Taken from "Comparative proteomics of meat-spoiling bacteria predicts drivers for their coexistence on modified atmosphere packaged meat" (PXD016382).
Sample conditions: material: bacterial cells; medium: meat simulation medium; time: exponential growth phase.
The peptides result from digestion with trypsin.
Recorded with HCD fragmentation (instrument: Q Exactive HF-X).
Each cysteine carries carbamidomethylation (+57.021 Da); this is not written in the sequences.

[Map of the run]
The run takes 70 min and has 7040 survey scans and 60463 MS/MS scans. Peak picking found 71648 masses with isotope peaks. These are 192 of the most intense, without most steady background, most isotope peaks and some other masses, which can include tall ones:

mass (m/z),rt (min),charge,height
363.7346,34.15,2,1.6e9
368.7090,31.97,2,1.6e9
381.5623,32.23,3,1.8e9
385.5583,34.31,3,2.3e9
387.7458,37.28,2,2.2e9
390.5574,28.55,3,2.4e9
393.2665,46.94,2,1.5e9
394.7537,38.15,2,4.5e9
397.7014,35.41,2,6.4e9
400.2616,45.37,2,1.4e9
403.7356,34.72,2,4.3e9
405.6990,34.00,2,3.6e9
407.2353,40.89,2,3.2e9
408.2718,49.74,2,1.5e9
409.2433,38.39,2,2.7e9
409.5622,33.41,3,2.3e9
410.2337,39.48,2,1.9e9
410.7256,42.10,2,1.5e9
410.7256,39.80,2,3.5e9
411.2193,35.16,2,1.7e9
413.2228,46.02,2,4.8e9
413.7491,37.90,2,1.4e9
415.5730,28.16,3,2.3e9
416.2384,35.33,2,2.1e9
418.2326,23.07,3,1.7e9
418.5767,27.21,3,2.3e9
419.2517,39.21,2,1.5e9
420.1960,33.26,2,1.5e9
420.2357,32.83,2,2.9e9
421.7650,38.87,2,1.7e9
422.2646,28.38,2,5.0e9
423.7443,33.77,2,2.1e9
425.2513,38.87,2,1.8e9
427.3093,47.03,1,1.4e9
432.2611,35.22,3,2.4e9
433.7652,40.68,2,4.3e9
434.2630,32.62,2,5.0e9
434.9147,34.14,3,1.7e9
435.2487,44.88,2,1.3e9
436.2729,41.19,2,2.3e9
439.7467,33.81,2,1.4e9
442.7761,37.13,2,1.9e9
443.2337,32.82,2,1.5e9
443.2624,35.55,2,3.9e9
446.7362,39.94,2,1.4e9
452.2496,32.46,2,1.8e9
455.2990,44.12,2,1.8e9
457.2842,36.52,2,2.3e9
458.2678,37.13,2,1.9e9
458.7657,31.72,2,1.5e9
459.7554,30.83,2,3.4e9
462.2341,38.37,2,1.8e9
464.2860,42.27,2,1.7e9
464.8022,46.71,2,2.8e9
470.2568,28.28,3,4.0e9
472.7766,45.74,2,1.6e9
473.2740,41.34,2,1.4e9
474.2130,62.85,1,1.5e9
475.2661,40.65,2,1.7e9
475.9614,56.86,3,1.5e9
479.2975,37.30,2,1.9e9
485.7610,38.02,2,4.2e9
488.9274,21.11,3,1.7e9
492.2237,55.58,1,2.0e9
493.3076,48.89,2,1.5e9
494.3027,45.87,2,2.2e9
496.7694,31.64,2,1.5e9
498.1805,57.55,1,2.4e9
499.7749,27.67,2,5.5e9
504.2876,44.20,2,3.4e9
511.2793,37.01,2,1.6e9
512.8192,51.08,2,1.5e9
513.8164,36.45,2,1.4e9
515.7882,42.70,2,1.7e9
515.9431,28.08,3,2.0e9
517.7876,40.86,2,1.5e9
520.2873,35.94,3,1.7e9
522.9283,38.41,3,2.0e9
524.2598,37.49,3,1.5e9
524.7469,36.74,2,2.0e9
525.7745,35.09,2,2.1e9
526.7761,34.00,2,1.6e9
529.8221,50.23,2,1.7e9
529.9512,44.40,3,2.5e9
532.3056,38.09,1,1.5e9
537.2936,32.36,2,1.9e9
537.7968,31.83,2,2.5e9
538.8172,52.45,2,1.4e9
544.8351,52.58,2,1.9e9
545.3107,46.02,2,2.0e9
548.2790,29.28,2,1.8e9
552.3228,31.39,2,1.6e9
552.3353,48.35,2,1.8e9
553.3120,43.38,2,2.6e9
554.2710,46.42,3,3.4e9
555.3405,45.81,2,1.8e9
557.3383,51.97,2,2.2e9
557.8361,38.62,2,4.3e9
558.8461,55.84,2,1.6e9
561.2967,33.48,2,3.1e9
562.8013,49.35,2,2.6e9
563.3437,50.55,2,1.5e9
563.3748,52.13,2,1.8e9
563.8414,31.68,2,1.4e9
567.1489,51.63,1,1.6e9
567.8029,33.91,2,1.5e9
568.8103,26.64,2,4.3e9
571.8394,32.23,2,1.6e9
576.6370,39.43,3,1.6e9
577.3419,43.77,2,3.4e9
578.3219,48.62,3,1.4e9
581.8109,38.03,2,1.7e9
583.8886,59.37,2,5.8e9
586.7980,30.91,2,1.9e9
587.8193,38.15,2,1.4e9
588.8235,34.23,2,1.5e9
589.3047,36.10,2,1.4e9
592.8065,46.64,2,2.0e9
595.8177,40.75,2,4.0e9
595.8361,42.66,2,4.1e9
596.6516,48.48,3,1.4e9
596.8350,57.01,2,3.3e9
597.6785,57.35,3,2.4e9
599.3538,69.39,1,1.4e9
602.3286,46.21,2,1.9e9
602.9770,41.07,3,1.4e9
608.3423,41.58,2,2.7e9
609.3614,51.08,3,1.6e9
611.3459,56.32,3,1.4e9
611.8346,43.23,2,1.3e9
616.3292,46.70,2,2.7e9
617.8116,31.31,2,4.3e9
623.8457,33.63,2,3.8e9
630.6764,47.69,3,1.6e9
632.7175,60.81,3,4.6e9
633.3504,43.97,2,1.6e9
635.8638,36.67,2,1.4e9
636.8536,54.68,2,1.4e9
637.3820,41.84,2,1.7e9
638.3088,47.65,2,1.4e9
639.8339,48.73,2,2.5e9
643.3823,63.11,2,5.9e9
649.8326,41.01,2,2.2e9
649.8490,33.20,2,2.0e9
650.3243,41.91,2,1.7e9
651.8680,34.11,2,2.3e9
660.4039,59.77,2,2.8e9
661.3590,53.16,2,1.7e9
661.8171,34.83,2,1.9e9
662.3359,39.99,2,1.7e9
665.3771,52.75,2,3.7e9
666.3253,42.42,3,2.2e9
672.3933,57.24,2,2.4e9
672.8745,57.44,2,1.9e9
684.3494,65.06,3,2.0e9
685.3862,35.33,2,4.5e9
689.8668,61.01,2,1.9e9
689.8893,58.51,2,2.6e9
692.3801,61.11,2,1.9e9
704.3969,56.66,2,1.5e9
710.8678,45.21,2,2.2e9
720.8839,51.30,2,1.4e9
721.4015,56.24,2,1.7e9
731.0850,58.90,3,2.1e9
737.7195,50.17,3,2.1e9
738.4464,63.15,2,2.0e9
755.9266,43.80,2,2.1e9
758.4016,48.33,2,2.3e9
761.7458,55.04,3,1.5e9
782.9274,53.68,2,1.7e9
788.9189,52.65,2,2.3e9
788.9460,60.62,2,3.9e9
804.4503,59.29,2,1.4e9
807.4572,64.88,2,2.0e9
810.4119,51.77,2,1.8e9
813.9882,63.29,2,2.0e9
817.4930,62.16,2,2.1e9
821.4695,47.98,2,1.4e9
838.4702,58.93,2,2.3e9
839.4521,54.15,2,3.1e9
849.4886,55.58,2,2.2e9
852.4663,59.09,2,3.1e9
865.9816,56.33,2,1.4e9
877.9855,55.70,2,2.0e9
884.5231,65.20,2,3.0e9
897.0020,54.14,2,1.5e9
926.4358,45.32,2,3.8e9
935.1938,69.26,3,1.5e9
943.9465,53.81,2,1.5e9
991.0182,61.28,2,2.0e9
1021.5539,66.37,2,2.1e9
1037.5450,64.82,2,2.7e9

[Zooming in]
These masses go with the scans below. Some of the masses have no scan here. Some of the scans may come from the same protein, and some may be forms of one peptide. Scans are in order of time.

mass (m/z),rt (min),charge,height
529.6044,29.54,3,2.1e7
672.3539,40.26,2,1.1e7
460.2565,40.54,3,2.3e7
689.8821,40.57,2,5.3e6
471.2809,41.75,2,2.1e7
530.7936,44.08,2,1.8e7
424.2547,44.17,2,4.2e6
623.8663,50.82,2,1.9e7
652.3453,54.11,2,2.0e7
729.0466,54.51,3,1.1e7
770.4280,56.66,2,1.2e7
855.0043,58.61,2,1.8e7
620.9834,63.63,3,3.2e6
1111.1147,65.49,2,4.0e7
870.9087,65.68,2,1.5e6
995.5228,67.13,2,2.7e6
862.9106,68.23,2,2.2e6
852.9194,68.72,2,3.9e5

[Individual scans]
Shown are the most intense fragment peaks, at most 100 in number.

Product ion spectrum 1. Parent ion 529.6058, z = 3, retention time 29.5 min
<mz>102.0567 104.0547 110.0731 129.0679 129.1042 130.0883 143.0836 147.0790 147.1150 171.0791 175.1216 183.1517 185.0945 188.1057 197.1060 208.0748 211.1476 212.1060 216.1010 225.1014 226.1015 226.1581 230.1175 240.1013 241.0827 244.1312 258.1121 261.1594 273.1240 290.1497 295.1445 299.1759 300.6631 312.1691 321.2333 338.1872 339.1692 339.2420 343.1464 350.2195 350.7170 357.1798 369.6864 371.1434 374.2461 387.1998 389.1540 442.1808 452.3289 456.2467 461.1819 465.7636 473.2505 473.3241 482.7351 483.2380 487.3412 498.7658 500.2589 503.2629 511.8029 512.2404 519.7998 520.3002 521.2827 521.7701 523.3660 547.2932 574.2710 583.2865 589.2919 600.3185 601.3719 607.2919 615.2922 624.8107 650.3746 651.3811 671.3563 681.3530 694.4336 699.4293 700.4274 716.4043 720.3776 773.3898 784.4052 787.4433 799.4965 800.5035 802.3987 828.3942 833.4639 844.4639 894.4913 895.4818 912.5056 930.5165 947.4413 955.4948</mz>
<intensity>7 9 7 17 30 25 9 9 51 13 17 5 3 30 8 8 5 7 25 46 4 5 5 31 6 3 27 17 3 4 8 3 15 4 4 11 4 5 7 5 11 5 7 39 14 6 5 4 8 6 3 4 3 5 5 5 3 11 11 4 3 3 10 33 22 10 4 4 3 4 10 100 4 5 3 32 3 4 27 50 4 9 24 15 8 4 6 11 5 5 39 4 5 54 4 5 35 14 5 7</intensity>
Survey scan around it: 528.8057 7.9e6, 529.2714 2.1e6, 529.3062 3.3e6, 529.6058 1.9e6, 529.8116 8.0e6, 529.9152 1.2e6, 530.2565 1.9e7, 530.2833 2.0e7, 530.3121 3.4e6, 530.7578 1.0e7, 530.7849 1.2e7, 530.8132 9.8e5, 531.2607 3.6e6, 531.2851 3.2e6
Fragment ions: 175.1216 -> y1, 312.1691 -> y4^2, 369.6864 -> y5^2, 482.7351 -> y7^2, 589.2919 -> y9^2, 624.8107 -> y10^2, 681.3530 -> y11^2, 500.2589 -> y12^3, 225.1014 -> b2, 338.1872 -> b3, 947.4413 -> y7-17, 197.1060 -> a2, 102.0567 -> imm. E, 110.0731 -> imm. H, 483.2380 -> y7^2 iso1
Peptide candidates:
1. SHLANVPEDRYER via the M+1 peak, secure

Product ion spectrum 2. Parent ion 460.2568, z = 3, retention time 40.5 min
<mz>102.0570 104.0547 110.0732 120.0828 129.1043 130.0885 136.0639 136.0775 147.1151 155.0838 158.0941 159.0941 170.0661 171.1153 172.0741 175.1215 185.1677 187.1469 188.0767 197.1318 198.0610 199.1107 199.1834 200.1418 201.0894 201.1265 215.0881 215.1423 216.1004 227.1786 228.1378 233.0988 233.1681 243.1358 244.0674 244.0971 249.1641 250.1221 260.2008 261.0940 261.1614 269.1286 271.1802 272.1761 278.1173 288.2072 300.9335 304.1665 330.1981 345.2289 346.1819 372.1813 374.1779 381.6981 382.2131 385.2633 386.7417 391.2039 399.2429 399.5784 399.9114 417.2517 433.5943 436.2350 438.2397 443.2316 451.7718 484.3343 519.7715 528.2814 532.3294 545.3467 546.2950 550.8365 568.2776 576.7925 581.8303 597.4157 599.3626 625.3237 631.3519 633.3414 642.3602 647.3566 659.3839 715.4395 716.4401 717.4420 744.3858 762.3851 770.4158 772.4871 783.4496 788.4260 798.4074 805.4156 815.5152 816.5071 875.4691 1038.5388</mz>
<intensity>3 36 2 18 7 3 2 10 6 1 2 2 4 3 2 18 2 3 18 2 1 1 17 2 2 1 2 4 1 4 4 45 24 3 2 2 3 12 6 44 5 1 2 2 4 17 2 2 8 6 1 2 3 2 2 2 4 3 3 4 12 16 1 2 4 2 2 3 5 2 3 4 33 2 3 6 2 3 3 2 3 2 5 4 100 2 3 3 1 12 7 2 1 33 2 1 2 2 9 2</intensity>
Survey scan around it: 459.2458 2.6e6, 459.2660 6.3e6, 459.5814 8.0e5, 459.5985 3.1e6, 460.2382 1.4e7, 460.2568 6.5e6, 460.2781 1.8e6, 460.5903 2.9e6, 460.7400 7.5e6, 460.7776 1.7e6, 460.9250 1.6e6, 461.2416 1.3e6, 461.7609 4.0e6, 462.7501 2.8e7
Fragment ions: 175.1215 -> y1, 532.3294 -> y4, 647.3566 -> y5, 762.3851 -> y6, 381.6981 -> y6^2, 875.4691 -> y7, 438.2397 -> y7^2, 1038.5388 -> y8, 519.7715 -> y8^2, 576.7925 -> y9^2, 633.3414 -> y10^2, 227.1786 -> b2, 158.0941 -> y1-17, 568.2776 -> y9-17^2, 599.3626 -> b5-18, 199.1834 -> a2, 136.0775 -> imm. Y
Peptide candidates:
1. LLNYLDDTQKR, probable

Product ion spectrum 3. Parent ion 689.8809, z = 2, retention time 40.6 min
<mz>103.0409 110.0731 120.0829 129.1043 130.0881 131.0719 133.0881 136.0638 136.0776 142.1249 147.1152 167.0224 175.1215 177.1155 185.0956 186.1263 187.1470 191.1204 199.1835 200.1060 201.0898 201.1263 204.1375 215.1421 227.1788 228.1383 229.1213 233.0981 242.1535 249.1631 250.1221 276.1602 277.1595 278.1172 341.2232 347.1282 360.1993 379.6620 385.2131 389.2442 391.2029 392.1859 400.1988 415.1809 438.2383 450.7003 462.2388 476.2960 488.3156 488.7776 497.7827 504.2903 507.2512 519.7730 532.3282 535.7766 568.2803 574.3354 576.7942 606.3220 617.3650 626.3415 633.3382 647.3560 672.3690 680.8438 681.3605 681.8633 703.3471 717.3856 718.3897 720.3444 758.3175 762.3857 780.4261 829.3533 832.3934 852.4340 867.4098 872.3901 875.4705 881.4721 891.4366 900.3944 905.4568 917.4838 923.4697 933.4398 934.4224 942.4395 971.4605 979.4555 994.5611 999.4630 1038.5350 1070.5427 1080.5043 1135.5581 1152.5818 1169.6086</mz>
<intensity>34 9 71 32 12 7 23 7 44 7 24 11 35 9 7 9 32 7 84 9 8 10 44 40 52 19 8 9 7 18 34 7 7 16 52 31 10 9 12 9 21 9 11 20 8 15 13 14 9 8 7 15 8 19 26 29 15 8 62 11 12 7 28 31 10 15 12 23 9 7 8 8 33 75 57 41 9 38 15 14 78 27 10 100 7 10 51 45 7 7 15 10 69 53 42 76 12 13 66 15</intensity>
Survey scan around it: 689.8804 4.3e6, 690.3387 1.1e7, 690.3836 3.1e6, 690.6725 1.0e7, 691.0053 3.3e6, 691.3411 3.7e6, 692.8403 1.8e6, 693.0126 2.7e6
Same neutral mass as scan 2, at another charge and at about the same time. Shared peaks include that scan's y5, y6, y7, y7^2, y8, y8^2, y9^2 and y10^2.
Fragment ions: 175.1215 -> y1, 532.3282 -> y4, 647.3560 -> y5, 762.3857 -> y6, 875.4705 -> y7, 438.2383 -> y7^2, 1038.5350 -> y8, 519.7730 -> y8^2, 1152.5818 -> y9, 576.7942 -> y9^2, 633.3382 -> y10^2, 227.1788 -> b2, 341.2232 -> b3, 504.2903 -> b4, 1135.5581 -> y9-17, 568.2803 -> y9-17^2, 199.1835 -> a2, 476.2960 -> a4, 681.3605 -> p-17^2, 391.2029 -> int(LNY), 392.1859 -> int(YLD), 136.0776 -> imm. Y
Peptide candidates:
1. LLNYLDDTQKR, secure

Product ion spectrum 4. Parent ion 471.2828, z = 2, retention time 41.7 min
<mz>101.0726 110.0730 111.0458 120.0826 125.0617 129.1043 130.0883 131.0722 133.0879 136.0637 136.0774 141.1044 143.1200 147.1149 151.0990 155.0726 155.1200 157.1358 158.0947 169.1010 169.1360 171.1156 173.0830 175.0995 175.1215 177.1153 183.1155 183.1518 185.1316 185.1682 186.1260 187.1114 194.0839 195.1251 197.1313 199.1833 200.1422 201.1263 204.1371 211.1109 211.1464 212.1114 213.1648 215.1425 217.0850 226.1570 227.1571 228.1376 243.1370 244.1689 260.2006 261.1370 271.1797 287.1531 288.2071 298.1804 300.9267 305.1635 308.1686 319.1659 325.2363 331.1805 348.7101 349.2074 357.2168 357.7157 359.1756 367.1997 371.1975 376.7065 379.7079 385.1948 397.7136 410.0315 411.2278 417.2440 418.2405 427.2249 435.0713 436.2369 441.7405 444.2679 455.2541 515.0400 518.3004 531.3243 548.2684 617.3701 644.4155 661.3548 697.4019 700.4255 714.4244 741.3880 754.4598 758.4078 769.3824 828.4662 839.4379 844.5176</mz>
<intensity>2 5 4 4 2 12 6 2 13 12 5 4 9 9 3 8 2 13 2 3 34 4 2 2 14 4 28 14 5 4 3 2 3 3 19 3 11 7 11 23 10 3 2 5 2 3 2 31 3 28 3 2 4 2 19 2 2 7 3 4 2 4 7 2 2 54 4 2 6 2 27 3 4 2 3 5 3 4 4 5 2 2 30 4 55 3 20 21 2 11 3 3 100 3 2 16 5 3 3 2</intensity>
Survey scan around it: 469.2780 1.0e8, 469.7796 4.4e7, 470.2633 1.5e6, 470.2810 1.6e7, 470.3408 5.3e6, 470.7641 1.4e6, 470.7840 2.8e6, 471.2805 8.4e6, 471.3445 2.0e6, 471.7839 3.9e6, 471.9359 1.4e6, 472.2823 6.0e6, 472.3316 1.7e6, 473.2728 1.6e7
Fragment ions: 175.1215 -> y1, 288.2071 -> y2, 518.3004 -> y4, 617.3701 -> y5, 714.4244 -> y6, 357.7157 -> y6^2, 828.4662 -> y7, 228.1376 -> b2, 158.0947 -> y1-17, 271.1797 -> y2-17, 697.4019 -> y6-17, 348.7101 -> y6-18^2, 211.1109 -> b2-17, 308.1686 -> b3-17, 200.1422 -> a2, 298.1804 -> int(PVT), 427.2249 -> int(PVTE)
Peptide candidates:
1. LNPVTELR, secure

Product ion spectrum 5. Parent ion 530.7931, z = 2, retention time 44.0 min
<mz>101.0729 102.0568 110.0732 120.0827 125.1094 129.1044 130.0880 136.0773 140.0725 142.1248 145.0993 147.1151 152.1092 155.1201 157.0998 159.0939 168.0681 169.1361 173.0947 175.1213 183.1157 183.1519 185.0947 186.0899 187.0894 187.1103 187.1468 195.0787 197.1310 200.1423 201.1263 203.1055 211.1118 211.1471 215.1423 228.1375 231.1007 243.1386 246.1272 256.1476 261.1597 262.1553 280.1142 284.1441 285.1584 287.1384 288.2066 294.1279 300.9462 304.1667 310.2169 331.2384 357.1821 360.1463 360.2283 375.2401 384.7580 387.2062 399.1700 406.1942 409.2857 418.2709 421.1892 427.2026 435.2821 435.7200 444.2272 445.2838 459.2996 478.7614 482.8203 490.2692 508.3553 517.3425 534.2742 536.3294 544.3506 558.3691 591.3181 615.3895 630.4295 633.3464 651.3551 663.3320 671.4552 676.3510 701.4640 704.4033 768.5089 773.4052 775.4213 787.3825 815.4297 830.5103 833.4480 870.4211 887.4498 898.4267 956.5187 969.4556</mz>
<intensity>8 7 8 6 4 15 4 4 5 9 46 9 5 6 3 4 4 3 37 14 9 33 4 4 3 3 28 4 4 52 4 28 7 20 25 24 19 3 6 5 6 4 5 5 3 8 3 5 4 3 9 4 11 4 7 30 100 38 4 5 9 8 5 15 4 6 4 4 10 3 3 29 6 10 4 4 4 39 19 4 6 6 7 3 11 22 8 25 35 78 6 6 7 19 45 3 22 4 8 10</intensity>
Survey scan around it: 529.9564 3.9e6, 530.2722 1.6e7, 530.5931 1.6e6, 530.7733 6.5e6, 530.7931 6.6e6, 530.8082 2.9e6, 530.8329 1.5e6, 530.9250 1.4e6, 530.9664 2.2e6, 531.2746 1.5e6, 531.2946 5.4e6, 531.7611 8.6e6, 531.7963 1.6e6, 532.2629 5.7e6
Fragment ions: 175.1213 -> y1, 288.2066 -> y2, 375.2401 -> y3, 490.2692 -> y4, 591.3181 -> y5, 704.4033 -> y6, 833.4480 -> y7, 228.1375 -> b2, 357.1821 -> b3, 815.4297 -> y7-18, 211.1118 -> b2-17, 200.1423 -> a2, 102.0568 -> imm. E
Peptide candidates:
1. NLEITDSIR, secure
Likely co-fragmented peptide: TEEAIVSALK (2+), giving 147.1151 -> y1, 231.1007 -> b2, 331.2384 -> y3, 360.1463 -> b3, 418.2709 -> y4, 517.3425 -> y5, 630.4295 -> y6, 701.4640 -> y7, 830.5103 -> y8

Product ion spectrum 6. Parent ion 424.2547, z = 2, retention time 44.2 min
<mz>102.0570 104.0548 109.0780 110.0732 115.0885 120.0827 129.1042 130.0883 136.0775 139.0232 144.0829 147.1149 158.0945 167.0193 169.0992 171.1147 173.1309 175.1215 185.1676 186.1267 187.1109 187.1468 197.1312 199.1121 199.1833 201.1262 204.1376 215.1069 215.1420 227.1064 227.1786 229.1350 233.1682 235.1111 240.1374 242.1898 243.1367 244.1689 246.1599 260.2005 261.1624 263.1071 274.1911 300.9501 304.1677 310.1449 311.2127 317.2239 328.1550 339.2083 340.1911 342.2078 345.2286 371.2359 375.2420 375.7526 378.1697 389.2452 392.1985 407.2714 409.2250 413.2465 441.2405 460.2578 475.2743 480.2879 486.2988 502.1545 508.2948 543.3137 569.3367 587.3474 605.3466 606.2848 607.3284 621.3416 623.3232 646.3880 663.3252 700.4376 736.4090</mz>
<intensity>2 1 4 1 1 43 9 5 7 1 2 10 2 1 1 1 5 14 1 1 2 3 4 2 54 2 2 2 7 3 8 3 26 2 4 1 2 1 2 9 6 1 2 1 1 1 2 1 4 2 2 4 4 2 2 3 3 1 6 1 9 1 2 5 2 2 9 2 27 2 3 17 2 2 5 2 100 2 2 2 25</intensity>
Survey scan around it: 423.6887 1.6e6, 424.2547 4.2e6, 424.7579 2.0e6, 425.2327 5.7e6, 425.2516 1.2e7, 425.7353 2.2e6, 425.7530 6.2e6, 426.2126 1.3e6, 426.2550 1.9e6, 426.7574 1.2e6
Fragment ions: 147.1149 -> y1, 260.2005 -> y2, 389.2452 -> y3, 486.2988 -> y4, 587.3474 -> y5, 700.4376 -> y6, 261.1624 -> b2, 129.1042 -> y1-18, 130.0883 -> y1-17, 242.1898 -> y2-18, 371.2359 -> y3-18, 569.3367 -> y5-18, 342.2078 -> y6-17^2, 233.1682 -> a2, 310.1449 -> int(TPE-18), 328.1550 -> int(TPE), 340.1911 -> int(PEL), 441.2405 -> int(ITPE), 102.0570 -> imm. E, 120.0827 -> imm. F
Peptide candidates:
1. FITPELK, secure

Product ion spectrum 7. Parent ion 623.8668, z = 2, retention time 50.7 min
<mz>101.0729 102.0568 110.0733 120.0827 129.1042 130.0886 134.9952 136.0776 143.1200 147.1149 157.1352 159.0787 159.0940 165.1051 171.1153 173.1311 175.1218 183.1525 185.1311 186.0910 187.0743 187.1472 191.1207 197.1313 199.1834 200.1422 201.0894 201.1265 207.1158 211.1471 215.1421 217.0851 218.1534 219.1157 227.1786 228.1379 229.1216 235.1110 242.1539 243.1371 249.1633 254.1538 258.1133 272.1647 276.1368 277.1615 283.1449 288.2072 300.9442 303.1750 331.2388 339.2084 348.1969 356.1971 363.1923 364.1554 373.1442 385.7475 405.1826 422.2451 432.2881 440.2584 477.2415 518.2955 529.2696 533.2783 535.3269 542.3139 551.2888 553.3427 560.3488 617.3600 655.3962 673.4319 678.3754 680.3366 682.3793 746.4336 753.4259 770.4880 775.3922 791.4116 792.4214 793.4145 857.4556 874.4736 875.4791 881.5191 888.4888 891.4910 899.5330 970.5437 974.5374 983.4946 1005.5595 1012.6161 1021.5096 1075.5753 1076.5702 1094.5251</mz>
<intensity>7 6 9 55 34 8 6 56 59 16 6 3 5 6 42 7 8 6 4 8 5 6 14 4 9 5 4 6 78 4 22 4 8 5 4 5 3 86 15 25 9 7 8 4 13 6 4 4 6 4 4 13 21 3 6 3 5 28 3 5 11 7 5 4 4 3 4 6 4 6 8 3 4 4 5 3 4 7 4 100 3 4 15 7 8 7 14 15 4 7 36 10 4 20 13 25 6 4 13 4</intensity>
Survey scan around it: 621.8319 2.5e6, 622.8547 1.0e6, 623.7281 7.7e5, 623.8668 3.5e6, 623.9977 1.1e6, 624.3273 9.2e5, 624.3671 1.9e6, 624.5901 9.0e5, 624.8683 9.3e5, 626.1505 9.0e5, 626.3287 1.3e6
Fragment ions: 147.1149 -> y1, 218.1534 -> y2, 331.2388 -> y3, 432.2881 -> y4, 560.3488 -> y5, 673.4319 -> y6, 770.4880 -> y7, 385.7475 -> y7^2, 899.5330 -> y8, 1012.6161 -> y9, 235.1110 -> b2, 348.1969 -> b3, 477.2415 -> b4, 129.1042 -> y1-18, 130.0886 -> y1-17, 200.1422 -> y2-18, 201.1265 -> y2-17, 272.1647 -> y5-17^2, 881.5191 -> y8-18, 207.1158 -> a2, 157.1352 -> int(LA-28), 183.1525 -> int(PL-28), 185.1311 -> int(LA), 187.1472 -> int(TL-28), 197.1313 -> int(TL-18), 211.1471 -> int(PL), 215.1421 -> int(TL), 242.1539 -> int(LQ), 243.1371 -> int(IE), 339.2084 -> int(PLQ), 440.2584 -> int(PLQT), 553.3427 -> int(PLQTL), 101.0729 -> imm. Q, 102.0568 -> imm. E, 136.0776 -> imm. Y
Peptide candidates:
1. AYIEPLQTLAK, secure

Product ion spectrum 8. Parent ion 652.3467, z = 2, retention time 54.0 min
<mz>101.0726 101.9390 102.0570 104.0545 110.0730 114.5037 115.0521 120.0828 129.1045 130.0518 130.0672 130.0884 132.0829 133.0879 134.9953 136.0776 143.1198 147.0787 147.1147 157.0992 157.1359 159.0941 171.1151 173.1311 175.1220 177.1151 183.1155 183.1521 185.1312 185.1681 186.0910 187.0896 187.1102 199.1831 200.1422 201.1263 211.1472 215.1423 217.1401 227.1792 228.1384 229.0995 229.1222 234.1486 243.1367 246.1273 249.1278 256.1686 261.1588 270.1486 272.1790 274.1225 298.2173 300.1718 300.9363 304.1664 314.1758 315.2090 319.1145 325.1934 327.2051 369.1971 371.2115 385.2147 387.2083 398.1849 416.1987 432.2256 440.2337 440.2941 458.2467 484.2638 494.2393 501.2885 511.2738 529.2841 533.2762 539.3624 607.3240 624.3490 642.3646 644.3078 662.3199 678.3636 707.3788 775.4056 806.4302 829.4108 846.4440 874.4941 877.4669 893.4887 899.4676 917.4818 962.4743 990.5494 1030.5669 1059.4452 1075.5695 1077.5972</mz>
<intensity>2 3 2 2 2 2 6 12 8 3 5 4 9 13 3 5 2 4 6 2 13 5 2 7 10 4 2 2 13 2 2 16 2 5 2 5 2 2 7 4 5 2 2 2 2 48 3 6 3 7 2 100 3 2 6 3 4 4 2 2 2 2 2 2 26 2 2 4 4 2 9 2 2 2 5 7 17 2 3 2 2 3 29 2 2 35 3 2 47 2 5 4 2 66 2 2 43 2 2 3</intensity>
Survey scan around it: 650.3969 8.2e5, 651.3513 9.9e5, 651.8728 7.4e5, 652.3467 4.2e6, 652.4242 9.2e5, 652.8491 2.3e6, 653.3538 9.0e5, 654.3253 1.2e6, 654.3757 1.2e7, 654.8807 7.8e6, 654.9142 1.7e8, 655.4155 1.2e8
Fragment ions: 175.1220 -> y1, 304.1664 -> y2, 432.2256 -> y3, 533.2762 -> y4, 662.3199 -> y5, 775.4056 -> y6, 846.4440 -> y7, 917.4818 -> y8, 1030.5669 -> y9, 274.1225 -> b2, 387.2083 -> b3, 458.2467 -> b4, 529.2841 -> b5, 642.3646 -> b6, 644.3078 -> y5-18, 829.4108 -> y7-17, 899.4676 -> y8-18, 369.1971 -> b3-18, 440.2337 -> b4-18, 511.2738 -> b5-18, 246.1273 -> a2, 501.2885 -> a5, 215.1423 -> int(LE-28), 243.1367 -> int(LE), 256.1686 -> int(LAA), 371.2115 -> int(WLA), 385.2147 -> int(AALE), 101.0726 -> imm. Q, 102.0570 -> imm. E, 159.0941 -> imm. W
Peptide candidates:
1. SWLAALETQER, secure
Likely co-fragmented peptide: ALEIAQAADFVR (2+), giving 185.1312 -> b2, 314.1758 -> b3, 607.3240 -> y5, 678.3636 -> y6, 806.4302 -> y7, 877.4669 -> y8, 990.5494 -> y9

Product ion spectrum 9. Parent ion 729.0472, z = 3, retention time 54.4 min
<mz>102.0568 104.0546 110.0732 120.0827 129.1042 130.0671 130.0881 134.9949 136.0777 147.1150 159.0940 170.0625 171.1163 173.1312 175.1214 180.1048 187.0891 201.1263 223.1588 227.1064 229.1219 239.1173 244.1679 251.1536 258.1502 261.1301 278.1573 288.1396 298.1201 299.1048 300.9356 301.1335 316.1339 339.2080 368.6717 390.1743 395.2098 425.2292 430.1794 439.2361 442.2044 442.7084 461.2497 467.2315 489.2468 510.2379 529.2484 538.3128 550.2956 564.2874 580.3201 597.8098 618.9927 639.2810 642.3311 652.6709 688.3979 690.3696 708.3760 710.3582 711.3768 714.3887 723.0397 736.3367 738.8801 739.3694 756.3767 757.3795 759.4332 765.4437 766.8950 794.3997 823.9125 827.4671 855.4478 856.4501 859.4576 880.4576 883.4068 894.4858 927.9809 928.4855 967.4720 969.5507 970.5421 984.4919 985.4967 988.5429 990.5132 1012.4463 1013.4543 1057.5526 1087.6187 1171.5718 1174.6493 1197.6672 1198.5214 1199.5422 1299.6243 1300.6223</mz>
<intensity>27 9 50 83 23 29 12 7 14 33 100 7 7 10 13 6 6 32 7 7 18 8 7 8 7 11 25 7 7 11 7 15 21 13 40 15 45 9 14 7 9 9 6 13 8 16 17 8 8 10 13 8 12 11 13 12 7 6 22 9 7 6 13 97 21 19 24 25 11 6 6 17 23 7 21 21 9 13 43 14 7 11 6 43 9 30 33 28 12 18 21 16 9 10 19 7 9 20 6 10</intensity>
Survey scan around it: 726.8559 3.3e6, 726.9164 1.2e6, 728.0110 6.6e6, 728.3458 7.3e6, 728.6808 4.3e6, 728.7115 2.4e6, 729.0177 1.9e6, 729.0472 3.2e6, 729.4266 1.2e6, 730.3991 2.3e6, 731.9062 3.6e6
Fragment ions: 147.1150 -> y1, 278.1573 -> y2, 425.2292 -> y3, 538.3128 -> y4, 765.4437 -> y6, 894.4858 -> y7, 1057.5526 -> y8, 597.8098 -> y9^2, 738.8801 -> y12^2, 859.4576 -> y14^2, 927.9809 -> y15^2, 618.9927 -> y15^3, 652.6709 -> y16^3, 229.1219 -> b2, 467.2315 -> b4, 580.3201 -> b5, 708.3760 -> b6, 990.5132 -> b9, 564.2874 -> b10^2, 766.8950 -> b13^2, 823.9125 -> b14^2, 880.4576 -> b15^2, 129.1042 -> y1-18, 130.0881 -> y1-17, 261.1301 -> y2-17, 439.2361 -> y7-17^2, 794.3997 -> y13-17^2, 690.3696 -> b6-18, 201.1263 -> a2, 723.0397 -> p-17^3, 339.2080 -> int(LQP), 430.1794 -> int(HYE), 102.0568 -> imm. E, 104.0546 -> imm. M, 110.0732 -> imm. H, 120.0827 -> imm. F, 136.0777 -> imm. Y, 928.4855 -> y15^2 iso1
Peptide candidates:
1. DLTHLQPANHYELNLFMK via the M+1 peak, secure

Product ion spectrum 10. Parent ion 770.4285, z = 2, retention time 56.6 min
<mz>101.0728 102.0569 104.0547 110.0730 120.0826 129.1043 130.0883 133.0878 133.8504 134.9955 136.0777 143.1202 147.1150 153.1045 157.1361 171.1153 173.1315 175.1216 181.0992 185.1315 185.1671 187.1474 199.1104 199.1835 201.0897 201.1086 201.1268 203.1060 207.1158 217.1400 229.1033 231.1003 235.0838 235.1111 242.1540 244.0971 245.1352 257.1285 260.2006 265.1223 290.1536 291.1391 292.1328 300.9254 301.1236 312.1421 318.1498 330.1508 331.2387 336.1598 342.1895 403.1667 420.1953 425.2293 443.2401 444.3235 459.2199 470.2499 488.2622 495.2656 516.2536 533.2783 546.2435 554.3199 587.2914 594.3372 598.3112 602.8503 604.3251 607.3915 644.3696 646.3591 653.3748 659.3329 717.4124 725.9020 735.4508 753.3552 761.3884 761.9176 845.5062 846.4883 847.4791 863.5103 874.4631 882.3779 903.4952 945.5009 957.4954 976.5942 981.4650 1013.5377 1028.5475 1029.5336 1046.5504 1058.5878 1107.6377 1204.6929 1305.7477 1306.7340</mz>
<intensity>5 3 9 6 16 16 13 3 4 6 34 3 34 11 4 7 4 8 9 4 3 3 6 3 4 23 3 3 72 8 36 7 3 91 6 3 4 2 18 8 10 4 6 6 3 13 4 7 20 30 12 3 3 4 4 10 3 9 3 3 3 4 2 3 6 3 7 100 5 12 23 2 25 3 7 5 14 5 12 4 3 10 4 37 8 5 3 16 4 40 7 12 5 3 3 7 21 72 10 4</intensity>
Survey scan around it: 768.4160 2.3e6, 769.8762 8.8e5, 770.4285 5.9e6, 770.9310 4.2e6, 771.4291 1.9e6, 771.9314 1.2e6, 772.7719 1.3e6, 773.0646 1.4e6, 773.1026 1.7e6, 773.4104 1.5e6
Fragment ions: 147.1150 -> y1, 260.2006 -> y2, 331.2387 -> y3, 444.3235 -> y4, 607.3915 -> y5, 735.4508 -> y6, 863.5103 -> y7, 976.5942 -> y8, 1107.6377 -> y9, 554.3199 -> y9^2, 1204.6929 -> y10, 602.8503 -> y10^2, 1305.7477 -> y11, 653.3748 -> y11^2, 235.1111 -> b2, 336.1598 -> b3, 129.1043 -> y1-18, 130.0883 -> y1-17, 846.4883 -> y7-17, 594.3372 -> y10-17^2, 644.3696 -> y11-18^2, 725.9020 -> y12-18^2, 318.1498 -> b3-18, 546.2435 -> b5-18, 659.3329 -> b6-18, 207.1158 -> a2, 761.9176 -> p-17^2, 157.1361 -> int(LA-28), 171.1153 -> int(TP-28), 181.0992 -> int(TP-18), 185.1315 -> int(LA), 199.1104 -> int(TP), 201.1086 -> int(PM-28), 217.1400 -> int(MI-28), 229.1033 -> int(PM), 242.1540 -> int(IQ), 245.1352 -> int(MI), 257.1285 -> int(QQ), 265.1223 -> int(YT), 292.1328 -> int(QY), 312.1421 -> int(TPM-18), 330.1508 -> int(TPM), 342.1895 -> int(PMI), 420.1953 -> int(QQY), 443.2401 -> int(TPMI), 470.2499 -> int(PMIQ), 533.2783 -> int(IQQY), 598.3112 -> int(PMIQQ), 101.0728 -> imm. Q, 104.0547 -> imm. M, 136.0777 -> imm. Y
Peptide candidates:
1. AYTPMIQQYLAIK, secure

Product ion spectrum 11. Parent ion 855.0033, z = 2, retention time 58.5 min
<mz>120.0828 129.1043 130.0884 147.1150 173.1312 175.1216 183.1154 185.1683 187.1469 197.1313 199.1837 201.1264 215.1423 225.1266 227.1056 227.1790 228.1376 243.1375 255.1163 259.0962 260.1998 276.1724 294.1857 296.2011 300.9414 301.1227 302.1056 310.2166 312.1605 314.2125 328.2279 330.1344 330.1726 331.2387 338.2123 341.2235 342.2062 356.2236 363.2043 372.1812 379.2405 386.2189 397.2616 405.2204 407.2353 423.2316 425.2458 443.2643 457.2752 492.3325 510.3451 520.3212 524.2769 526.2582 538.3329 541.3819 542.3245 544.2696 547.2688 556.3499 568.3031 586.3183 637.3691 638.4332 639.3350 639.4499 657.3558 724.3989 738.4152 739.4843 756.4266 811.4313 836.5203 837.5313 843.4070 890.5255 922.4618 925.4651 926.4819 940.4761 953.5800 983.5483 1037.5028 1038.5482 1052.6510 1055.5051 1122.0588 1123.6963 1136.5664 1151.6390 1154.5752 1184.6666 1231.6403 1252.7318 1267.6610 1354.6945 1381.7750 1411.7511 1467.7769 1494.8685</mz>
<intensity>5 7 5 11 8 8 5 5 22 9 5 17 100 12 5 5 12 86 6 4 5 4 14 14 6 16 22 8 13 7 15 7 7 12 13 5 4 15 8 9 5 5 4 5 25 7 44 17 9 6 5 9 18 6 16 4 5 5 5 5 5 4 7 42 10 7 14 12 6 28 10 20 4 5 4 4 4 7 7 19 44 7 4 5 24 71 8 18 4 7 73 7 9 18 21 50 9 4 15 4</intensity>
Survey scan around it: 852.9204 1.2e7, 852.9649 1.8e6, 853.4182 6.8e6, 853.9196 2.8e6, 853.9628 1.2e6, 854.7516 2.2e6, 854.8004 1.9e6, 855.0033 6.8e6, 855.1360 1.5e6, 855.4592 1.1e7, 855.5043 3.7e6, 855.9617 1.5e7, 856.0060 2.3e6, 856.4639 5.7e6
Fragment ions: 147.1150 -> y1, 260.1998 -> y2, 331.2387 -> y3, 541.3819 -> y5, 638.4332 -> y6, 739.4843 -> y7, 953.5800 -> y9, 1052.6510 -> y10, 1123.6963 -> y11, 1252.7318 -> y12, 1381.7750 -> y13, 1494.8685 -> y14, 215.1423 -> b2, 328.2279 -> b3, 457.2752 -> b4, 586.3183 -> b5, 657.3558 -> b6, 756.4266 -> b7, 129.1043 -> y1-18, 130.0884 -> y1-17, 314.2125 -> y3-17, 197.1313 -> b2-18, 310.2166 -> b3-18, 568.3031 -> b5-18, 738.4152 -> b7-18, 187.1469 -> a2, 330.1344 -> int(EEA), 372.1812 -> int(LEE), 379.2405 -> int(PPIA)
Peptide candidates:
1. TLLEEAVVDTPPIALK, secure
Likely co-fragmented peptide: EIISLVDESSLTEFK (2+), giving 243.1375 -> b2, 294.1857 -> y2, 356.2236 -> b3, 423.2316 -> y3, 524.2769 -> y4, 637.3691 -> y5, 724.3989 -> y6, 811.4313 -> y7, 940.4761 -> y8, 1055.5051 -> y9, 1154.5752 -> y10, 1267.6610 -> y11, 1354.6945 -> y12, 1467.7769 -> y13

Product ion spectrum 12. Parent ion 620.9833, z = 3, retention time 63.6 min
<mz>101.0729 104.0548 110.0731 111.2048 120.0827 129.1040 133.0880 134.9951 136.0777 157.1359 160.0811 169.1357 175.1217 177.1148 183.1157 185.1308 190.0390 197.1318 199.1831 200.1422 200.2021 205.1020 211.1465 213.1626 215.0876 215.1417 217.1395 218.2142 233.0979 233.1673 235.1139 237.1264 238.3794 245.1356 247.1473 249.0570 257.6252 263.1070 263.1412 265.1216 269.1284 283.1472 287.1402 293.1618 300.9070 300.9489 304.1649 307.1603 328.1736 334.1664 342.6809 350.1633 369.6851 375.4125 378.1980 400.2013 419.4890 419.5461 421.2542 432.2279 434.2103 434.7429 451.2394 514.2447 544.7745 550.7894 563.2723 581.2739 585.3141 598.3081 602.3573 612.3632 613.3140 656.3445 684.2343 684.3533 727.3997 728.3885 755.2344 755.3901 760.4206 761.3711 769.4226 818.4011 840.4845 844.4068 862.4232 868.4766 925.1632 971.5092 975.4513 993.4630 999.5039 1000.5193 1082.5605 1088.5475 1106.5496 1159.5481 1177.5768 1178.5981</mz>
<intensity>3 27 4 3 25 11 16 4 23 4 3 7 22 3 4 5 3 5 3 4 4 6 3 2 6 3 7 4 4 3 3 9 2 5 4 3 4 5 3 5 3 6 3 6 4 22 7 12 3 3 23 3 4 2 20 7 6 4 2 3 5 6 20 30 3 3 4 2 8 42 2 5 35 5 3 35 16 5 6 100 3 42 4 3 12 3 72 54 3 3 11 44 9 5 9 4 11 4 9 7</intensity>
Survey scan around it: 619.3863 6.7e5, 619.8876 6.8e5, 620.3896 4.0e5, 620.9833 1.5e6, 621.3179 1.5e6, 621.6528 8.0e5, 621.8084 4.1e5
Fragment ions: 175.1217 -> y1, 304.1649 -> y2, 451.2394 -> y3, 598.3081 -> y4, 761.3711 -> y5, 862.4232 -> y6, 993.4630 -> y7, 1106.5496 -> y8, 1177.5768 -> y9, 400.2013 -> b3, 514.2447 -> b4, 257.6252 -> b4^2, 613.3140 -> b5, 307.1603 -> b5^2, 684.3533 -> b6, 342.6809 -> b6^2, 755.3901 -> b7, 378.1980 -> b7^2, 868.4766 -> b8, 434.7429 -> b8^2, 550.7894 -> b10^2, 287.1402 -> y2-17, 434.2103 -> y3-17, 581.2739 -> y4-17, 844.4068 -> y6-18, 975.4513 -> y7-18, 1088.5475 -> y8-18, 544.7745 -> y8-18^2, 334.1664 -> b6-17^2, 369.6851 -> b7-17^2, 1082.5605 -> b10-18, 585.3141 -> a5, 727.3997 -> a7, 840.4845 -> a8, 157.1359 -> int(AL-28), 185.1308 -> int(AL), 205.1020 -> int(MT-28), 215.0876 -> int(MT-18), 217.1395 -> int(LM-28), 233.0979 -> int(MT), 237.1264 -> int(TY-28), 245.1356 -> int(LM), 265.1216 -> int(TY), 101.0729 -> imm. Q, 104.0548 -> imm. M, 120.0827 -> imm. F, 136.0777 -> imm. Y
Peptide candidates:
1. RQDNVAALMTYFFER, secure

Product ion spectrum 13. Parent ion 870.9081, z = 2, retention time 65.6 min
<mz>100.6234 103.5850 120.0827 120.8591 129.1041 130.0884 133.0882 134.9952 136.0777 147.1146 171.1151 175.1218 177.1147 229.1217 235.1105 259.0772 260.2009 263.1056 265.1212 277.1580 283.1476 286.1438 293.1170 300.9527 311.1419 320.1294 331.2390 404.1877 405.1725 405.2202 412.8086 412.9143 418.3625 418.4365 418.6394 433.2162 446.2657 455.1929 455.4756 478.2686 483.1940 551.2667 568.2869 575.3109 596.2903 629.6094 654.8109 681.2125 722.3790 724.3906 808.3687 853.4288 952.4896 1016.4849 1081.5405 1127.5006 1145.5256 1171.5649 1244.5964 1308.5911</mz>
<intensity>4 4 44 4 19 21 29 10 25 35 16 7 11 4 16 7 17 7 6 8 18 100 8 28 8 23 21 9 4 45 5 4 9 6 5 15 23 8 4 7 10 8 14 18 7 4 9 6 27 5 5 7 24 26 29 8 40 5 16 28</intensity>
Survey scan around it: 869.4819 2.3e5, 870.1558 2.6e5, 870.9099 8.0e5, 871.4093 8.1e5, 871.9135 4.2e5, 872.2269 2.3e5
Fragment ions: 147.1146 -> y1, 260.2009 -> y2, 331.2390 -> y3, 446.2657 -> y4, 575.3109 -> y5, 722.3790 -> y6, 1016.4849 -> y8, 1145.5256 -> y9, 1308.5911 -> y10, 654.8109 -> y10^2, 171.1151 -> b2, 286.1438 -> b3, 433.2162 -> b4, 129.1041 -> y1-18, 130.0884 -> y1-17, 952.4896 -> y8-64, 1081.5405 -> y9-64, 1244.5964 -> y10-64, 405.2202 -> a4, 235.1105 -> int(DF-28), 263.1056 -> int(DF), 265.1212 -> int(YE-28), 283.1476 -> int(FY-28), 293.1170 -> int(YE), 311.1419 -> int(FY), 320.1294 -> int(GDF), 483.1940 -> int(GDFY), 120.0827 -> imm. F, 136.0777 -> imm. Y
Peptide candidates:
1. LGDFYEM[+15.9949]FFEDALK, secure

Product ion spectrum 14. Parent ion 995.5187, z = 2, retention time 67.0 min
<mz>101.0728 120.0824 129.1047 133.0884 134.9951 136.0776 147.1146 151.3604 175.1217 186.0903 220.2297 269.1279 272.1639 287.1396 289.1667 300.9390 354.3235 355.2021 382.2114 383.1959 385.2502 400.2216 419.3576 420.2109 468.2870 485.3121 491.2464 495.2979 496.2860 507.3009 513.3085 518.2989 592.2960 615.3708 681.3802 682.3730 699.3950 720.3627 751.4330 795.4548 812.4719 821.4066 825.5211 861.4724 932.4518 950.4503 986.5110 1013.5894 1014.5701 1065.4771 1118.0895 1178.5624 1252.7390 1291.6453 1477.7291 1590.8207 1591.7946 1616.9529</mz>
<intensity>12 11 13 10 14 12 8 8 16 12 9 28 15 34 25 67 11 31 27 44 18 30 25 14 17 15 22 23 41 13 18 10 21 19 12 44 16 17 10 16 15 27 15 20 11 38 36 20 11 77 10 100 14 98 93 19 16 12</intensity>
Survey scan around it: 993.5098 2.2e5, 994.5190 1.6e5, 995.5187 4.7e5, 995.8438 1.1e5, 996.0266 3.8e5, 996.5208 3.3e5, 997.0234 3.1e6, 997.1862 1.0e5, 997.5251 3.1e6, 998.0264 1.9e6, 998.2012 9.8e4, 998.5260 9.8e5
Fragment ions: 175.1217 -> y1, 289.1667 -> y3, 420.2109 -> y4, 491.2464 -> y5, 592.2960 -> y6, 720.3627 -> y7, 821.4066 -> y8, 950.4503 -> y9, 1065.4771 -> y10, 1178.5624 -> y11, 1291.6453 -> y12, 1477.7291 -> y13, 1590.8207 -> y14, 186.0903 -> b2, 287.1396 -> b3, 400.2216 -> b4, 513.3085 -> b5, 699.3950 -> b6, 812.4719 -> b7, 269.1279 -> b3-18, 382.2114 -> b4-18, 383.1959 -> b4-17, 495.2979 -> b5-18, 496.2860 -> b5-17, 681.3802 -> b6-18, 682.3730 -> b6-17, 795.4548 -> b7-17, 101.0728 -> a1, 485.3121 -> a5, 986.5110 -> p-18^2, 272.1639 -> int(GTL), 385.2502 -> int(GTLL)
Peptide candidates:
1. QGTLLWLLDETQTAMGGR, secure

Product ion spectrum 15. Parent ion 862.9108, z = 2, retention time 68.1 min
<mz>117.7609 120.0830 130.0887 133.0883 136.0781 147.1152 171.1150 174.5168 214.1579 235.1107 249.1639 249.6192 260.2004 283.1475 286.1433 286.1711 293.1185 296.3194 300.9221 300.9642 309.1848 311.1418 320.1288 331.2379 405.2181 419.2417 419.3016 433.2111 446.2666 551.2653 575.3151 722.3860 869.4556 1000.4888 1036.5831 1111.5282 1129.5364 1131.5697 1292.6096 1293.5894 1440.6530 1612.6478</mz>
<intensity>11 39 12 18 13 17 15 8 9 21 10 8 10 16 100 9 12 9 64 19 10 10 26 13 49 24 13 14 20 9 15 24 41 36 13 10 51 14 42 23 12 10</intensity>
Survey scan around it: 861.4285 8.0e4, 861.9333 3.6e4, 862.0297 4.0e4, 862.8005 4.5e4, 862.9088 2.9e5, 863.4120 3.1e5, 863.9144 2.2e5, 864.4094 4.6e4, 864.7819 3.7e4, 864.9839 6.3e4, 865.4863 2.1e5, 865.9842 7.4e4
Compared with scan 13, the neutral mass is about 15.99 Da lighter. The peaks in common include scan 13's b3, b4, y1, y2, y3, y4, y5 and y6. Moved by the same mass: that scan's y8 to 1000.4888, y9 to 1129.5364, y10 to 1292.6096.
Fragment ions: 147.1152 -> y1, 260.2004 -> y2, 331.2379 -> y3, 446.2666 -> y4, 575.3151 -> y5, 722.3860 -> y6, 869.4556 -> y7, 1000.4888 -> y8, 1129.5364 -> y9, 1292.6096 -> y10, 171.1150 -> b2, 286.1433 -> b3, 433.2111 -> b4, 130.0887 -> y1-17, 1111.5282 -> y9-18, 405.2181 -> a4, 283.1475 -> int(FY-28), 293.1185 -> int(YE), 311.1418 -> int(FY), 320.1288 -> int(GDF), 120.0830 -> imm. F, 136.0781 -> imm. Y
Peptide candidates:
1. LGDFYEMFFEDALK, secure

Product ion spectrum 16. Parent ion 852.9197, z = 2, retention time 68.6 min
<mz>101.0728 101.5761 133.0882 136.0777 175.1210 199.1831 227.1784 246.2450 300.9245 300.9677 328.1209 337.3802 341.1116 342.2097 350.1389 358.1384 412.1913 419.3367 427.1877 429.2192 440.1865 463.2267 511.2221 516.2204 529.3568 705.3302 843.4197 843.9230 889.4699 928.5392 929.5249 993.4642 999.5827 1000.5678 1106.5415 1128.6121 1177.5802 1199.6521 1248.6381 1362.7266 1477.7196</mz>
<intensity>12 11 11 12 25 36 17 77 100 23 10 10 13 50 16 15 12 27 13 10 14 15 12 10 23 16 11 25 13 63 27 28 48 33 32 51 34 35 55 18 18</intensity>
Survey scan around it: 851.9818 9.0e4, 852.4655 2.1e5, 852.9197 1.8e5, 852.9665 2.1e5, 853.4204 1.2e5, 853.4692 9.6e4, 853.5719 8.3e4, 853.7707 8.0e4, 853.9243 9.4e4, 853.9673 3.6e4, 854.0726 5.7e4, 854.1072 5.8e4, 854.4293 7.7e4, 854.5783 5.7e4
Compared with scan 12, the neutral mass is about 156.10 Da lighter. Recurring here: that scan's y1, y7, y8 and y9. Moved by the same mass: scan 12's b4 to 358.1384 (b3 here).
Fragment ions: 175.1210 -> y1, 993.4642 -> y7, 1106.5415 -> y8, 1177.5802 -> y9, 1248.6381 -> y10, 358.1384 -> b3, 843.4197 -> b8, 341.1116 -> b3-17, 440.1865 -> b4-17, 511.2221 -> b5-17, 101.0728 -> a1, 843.9230 -> p-18^2, 136.0777 -> imm. Y
Peptide candidates:
1. QDNVAALMTYFFER, probable

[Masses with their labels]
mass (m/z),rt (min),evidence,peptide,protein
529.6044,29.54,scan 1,SHLANVPEDRYER via the M+1 peak,mutS
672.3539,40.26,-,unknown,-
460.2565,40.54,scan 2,LLNYLDDTQKR,mutS
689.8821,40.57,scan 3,LLNYLDDTQKR,mutS
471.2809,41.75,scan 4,LNPVTELR,mutS
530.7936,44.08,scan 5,NLEITDSIR,mutS
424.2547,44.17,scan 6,FITPELK,mutS
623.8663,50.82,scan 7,AYIEPLQTLAK,mutS
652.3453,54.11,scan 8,SWLAALETQER,mutS
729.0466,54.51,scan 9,DLTHLQPANHYELNLFMK via the M+1 peak,mutS
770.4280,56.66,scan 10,AYTPMIQQYLAIK,mutS
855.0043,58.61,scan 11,TLLEEAVVDTPPIALK,mutS
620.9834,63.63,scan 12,RQDNVAALMTYFFER,mutS
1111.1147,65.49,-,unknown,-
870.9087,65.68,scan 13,LGDFYEM[+15.9949]FFEDALK,mutS
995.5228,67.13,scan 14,QGTLLWLLDETQTAMGGR,mutS
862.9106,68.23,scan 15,LGDFYEMFFEDALK,mutS
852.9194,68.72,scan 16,QDNVAALMTYFFER,mutS

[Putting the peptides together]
- Scans 1, 2, 3, 4, 5, 6, 7, 8, 9, 10, 11, 12, 13, 14, 15 and 16: 14 peptides of DNA mismatch repair protein MutS (mutS, A0A1D2LYB1). These scans cover residues 2-14, 26-39, 226-254, 262-270, 275-292, 311-325, 387-410, 435-445, 470-482, 492-498 and 528-538 of its 882 residues.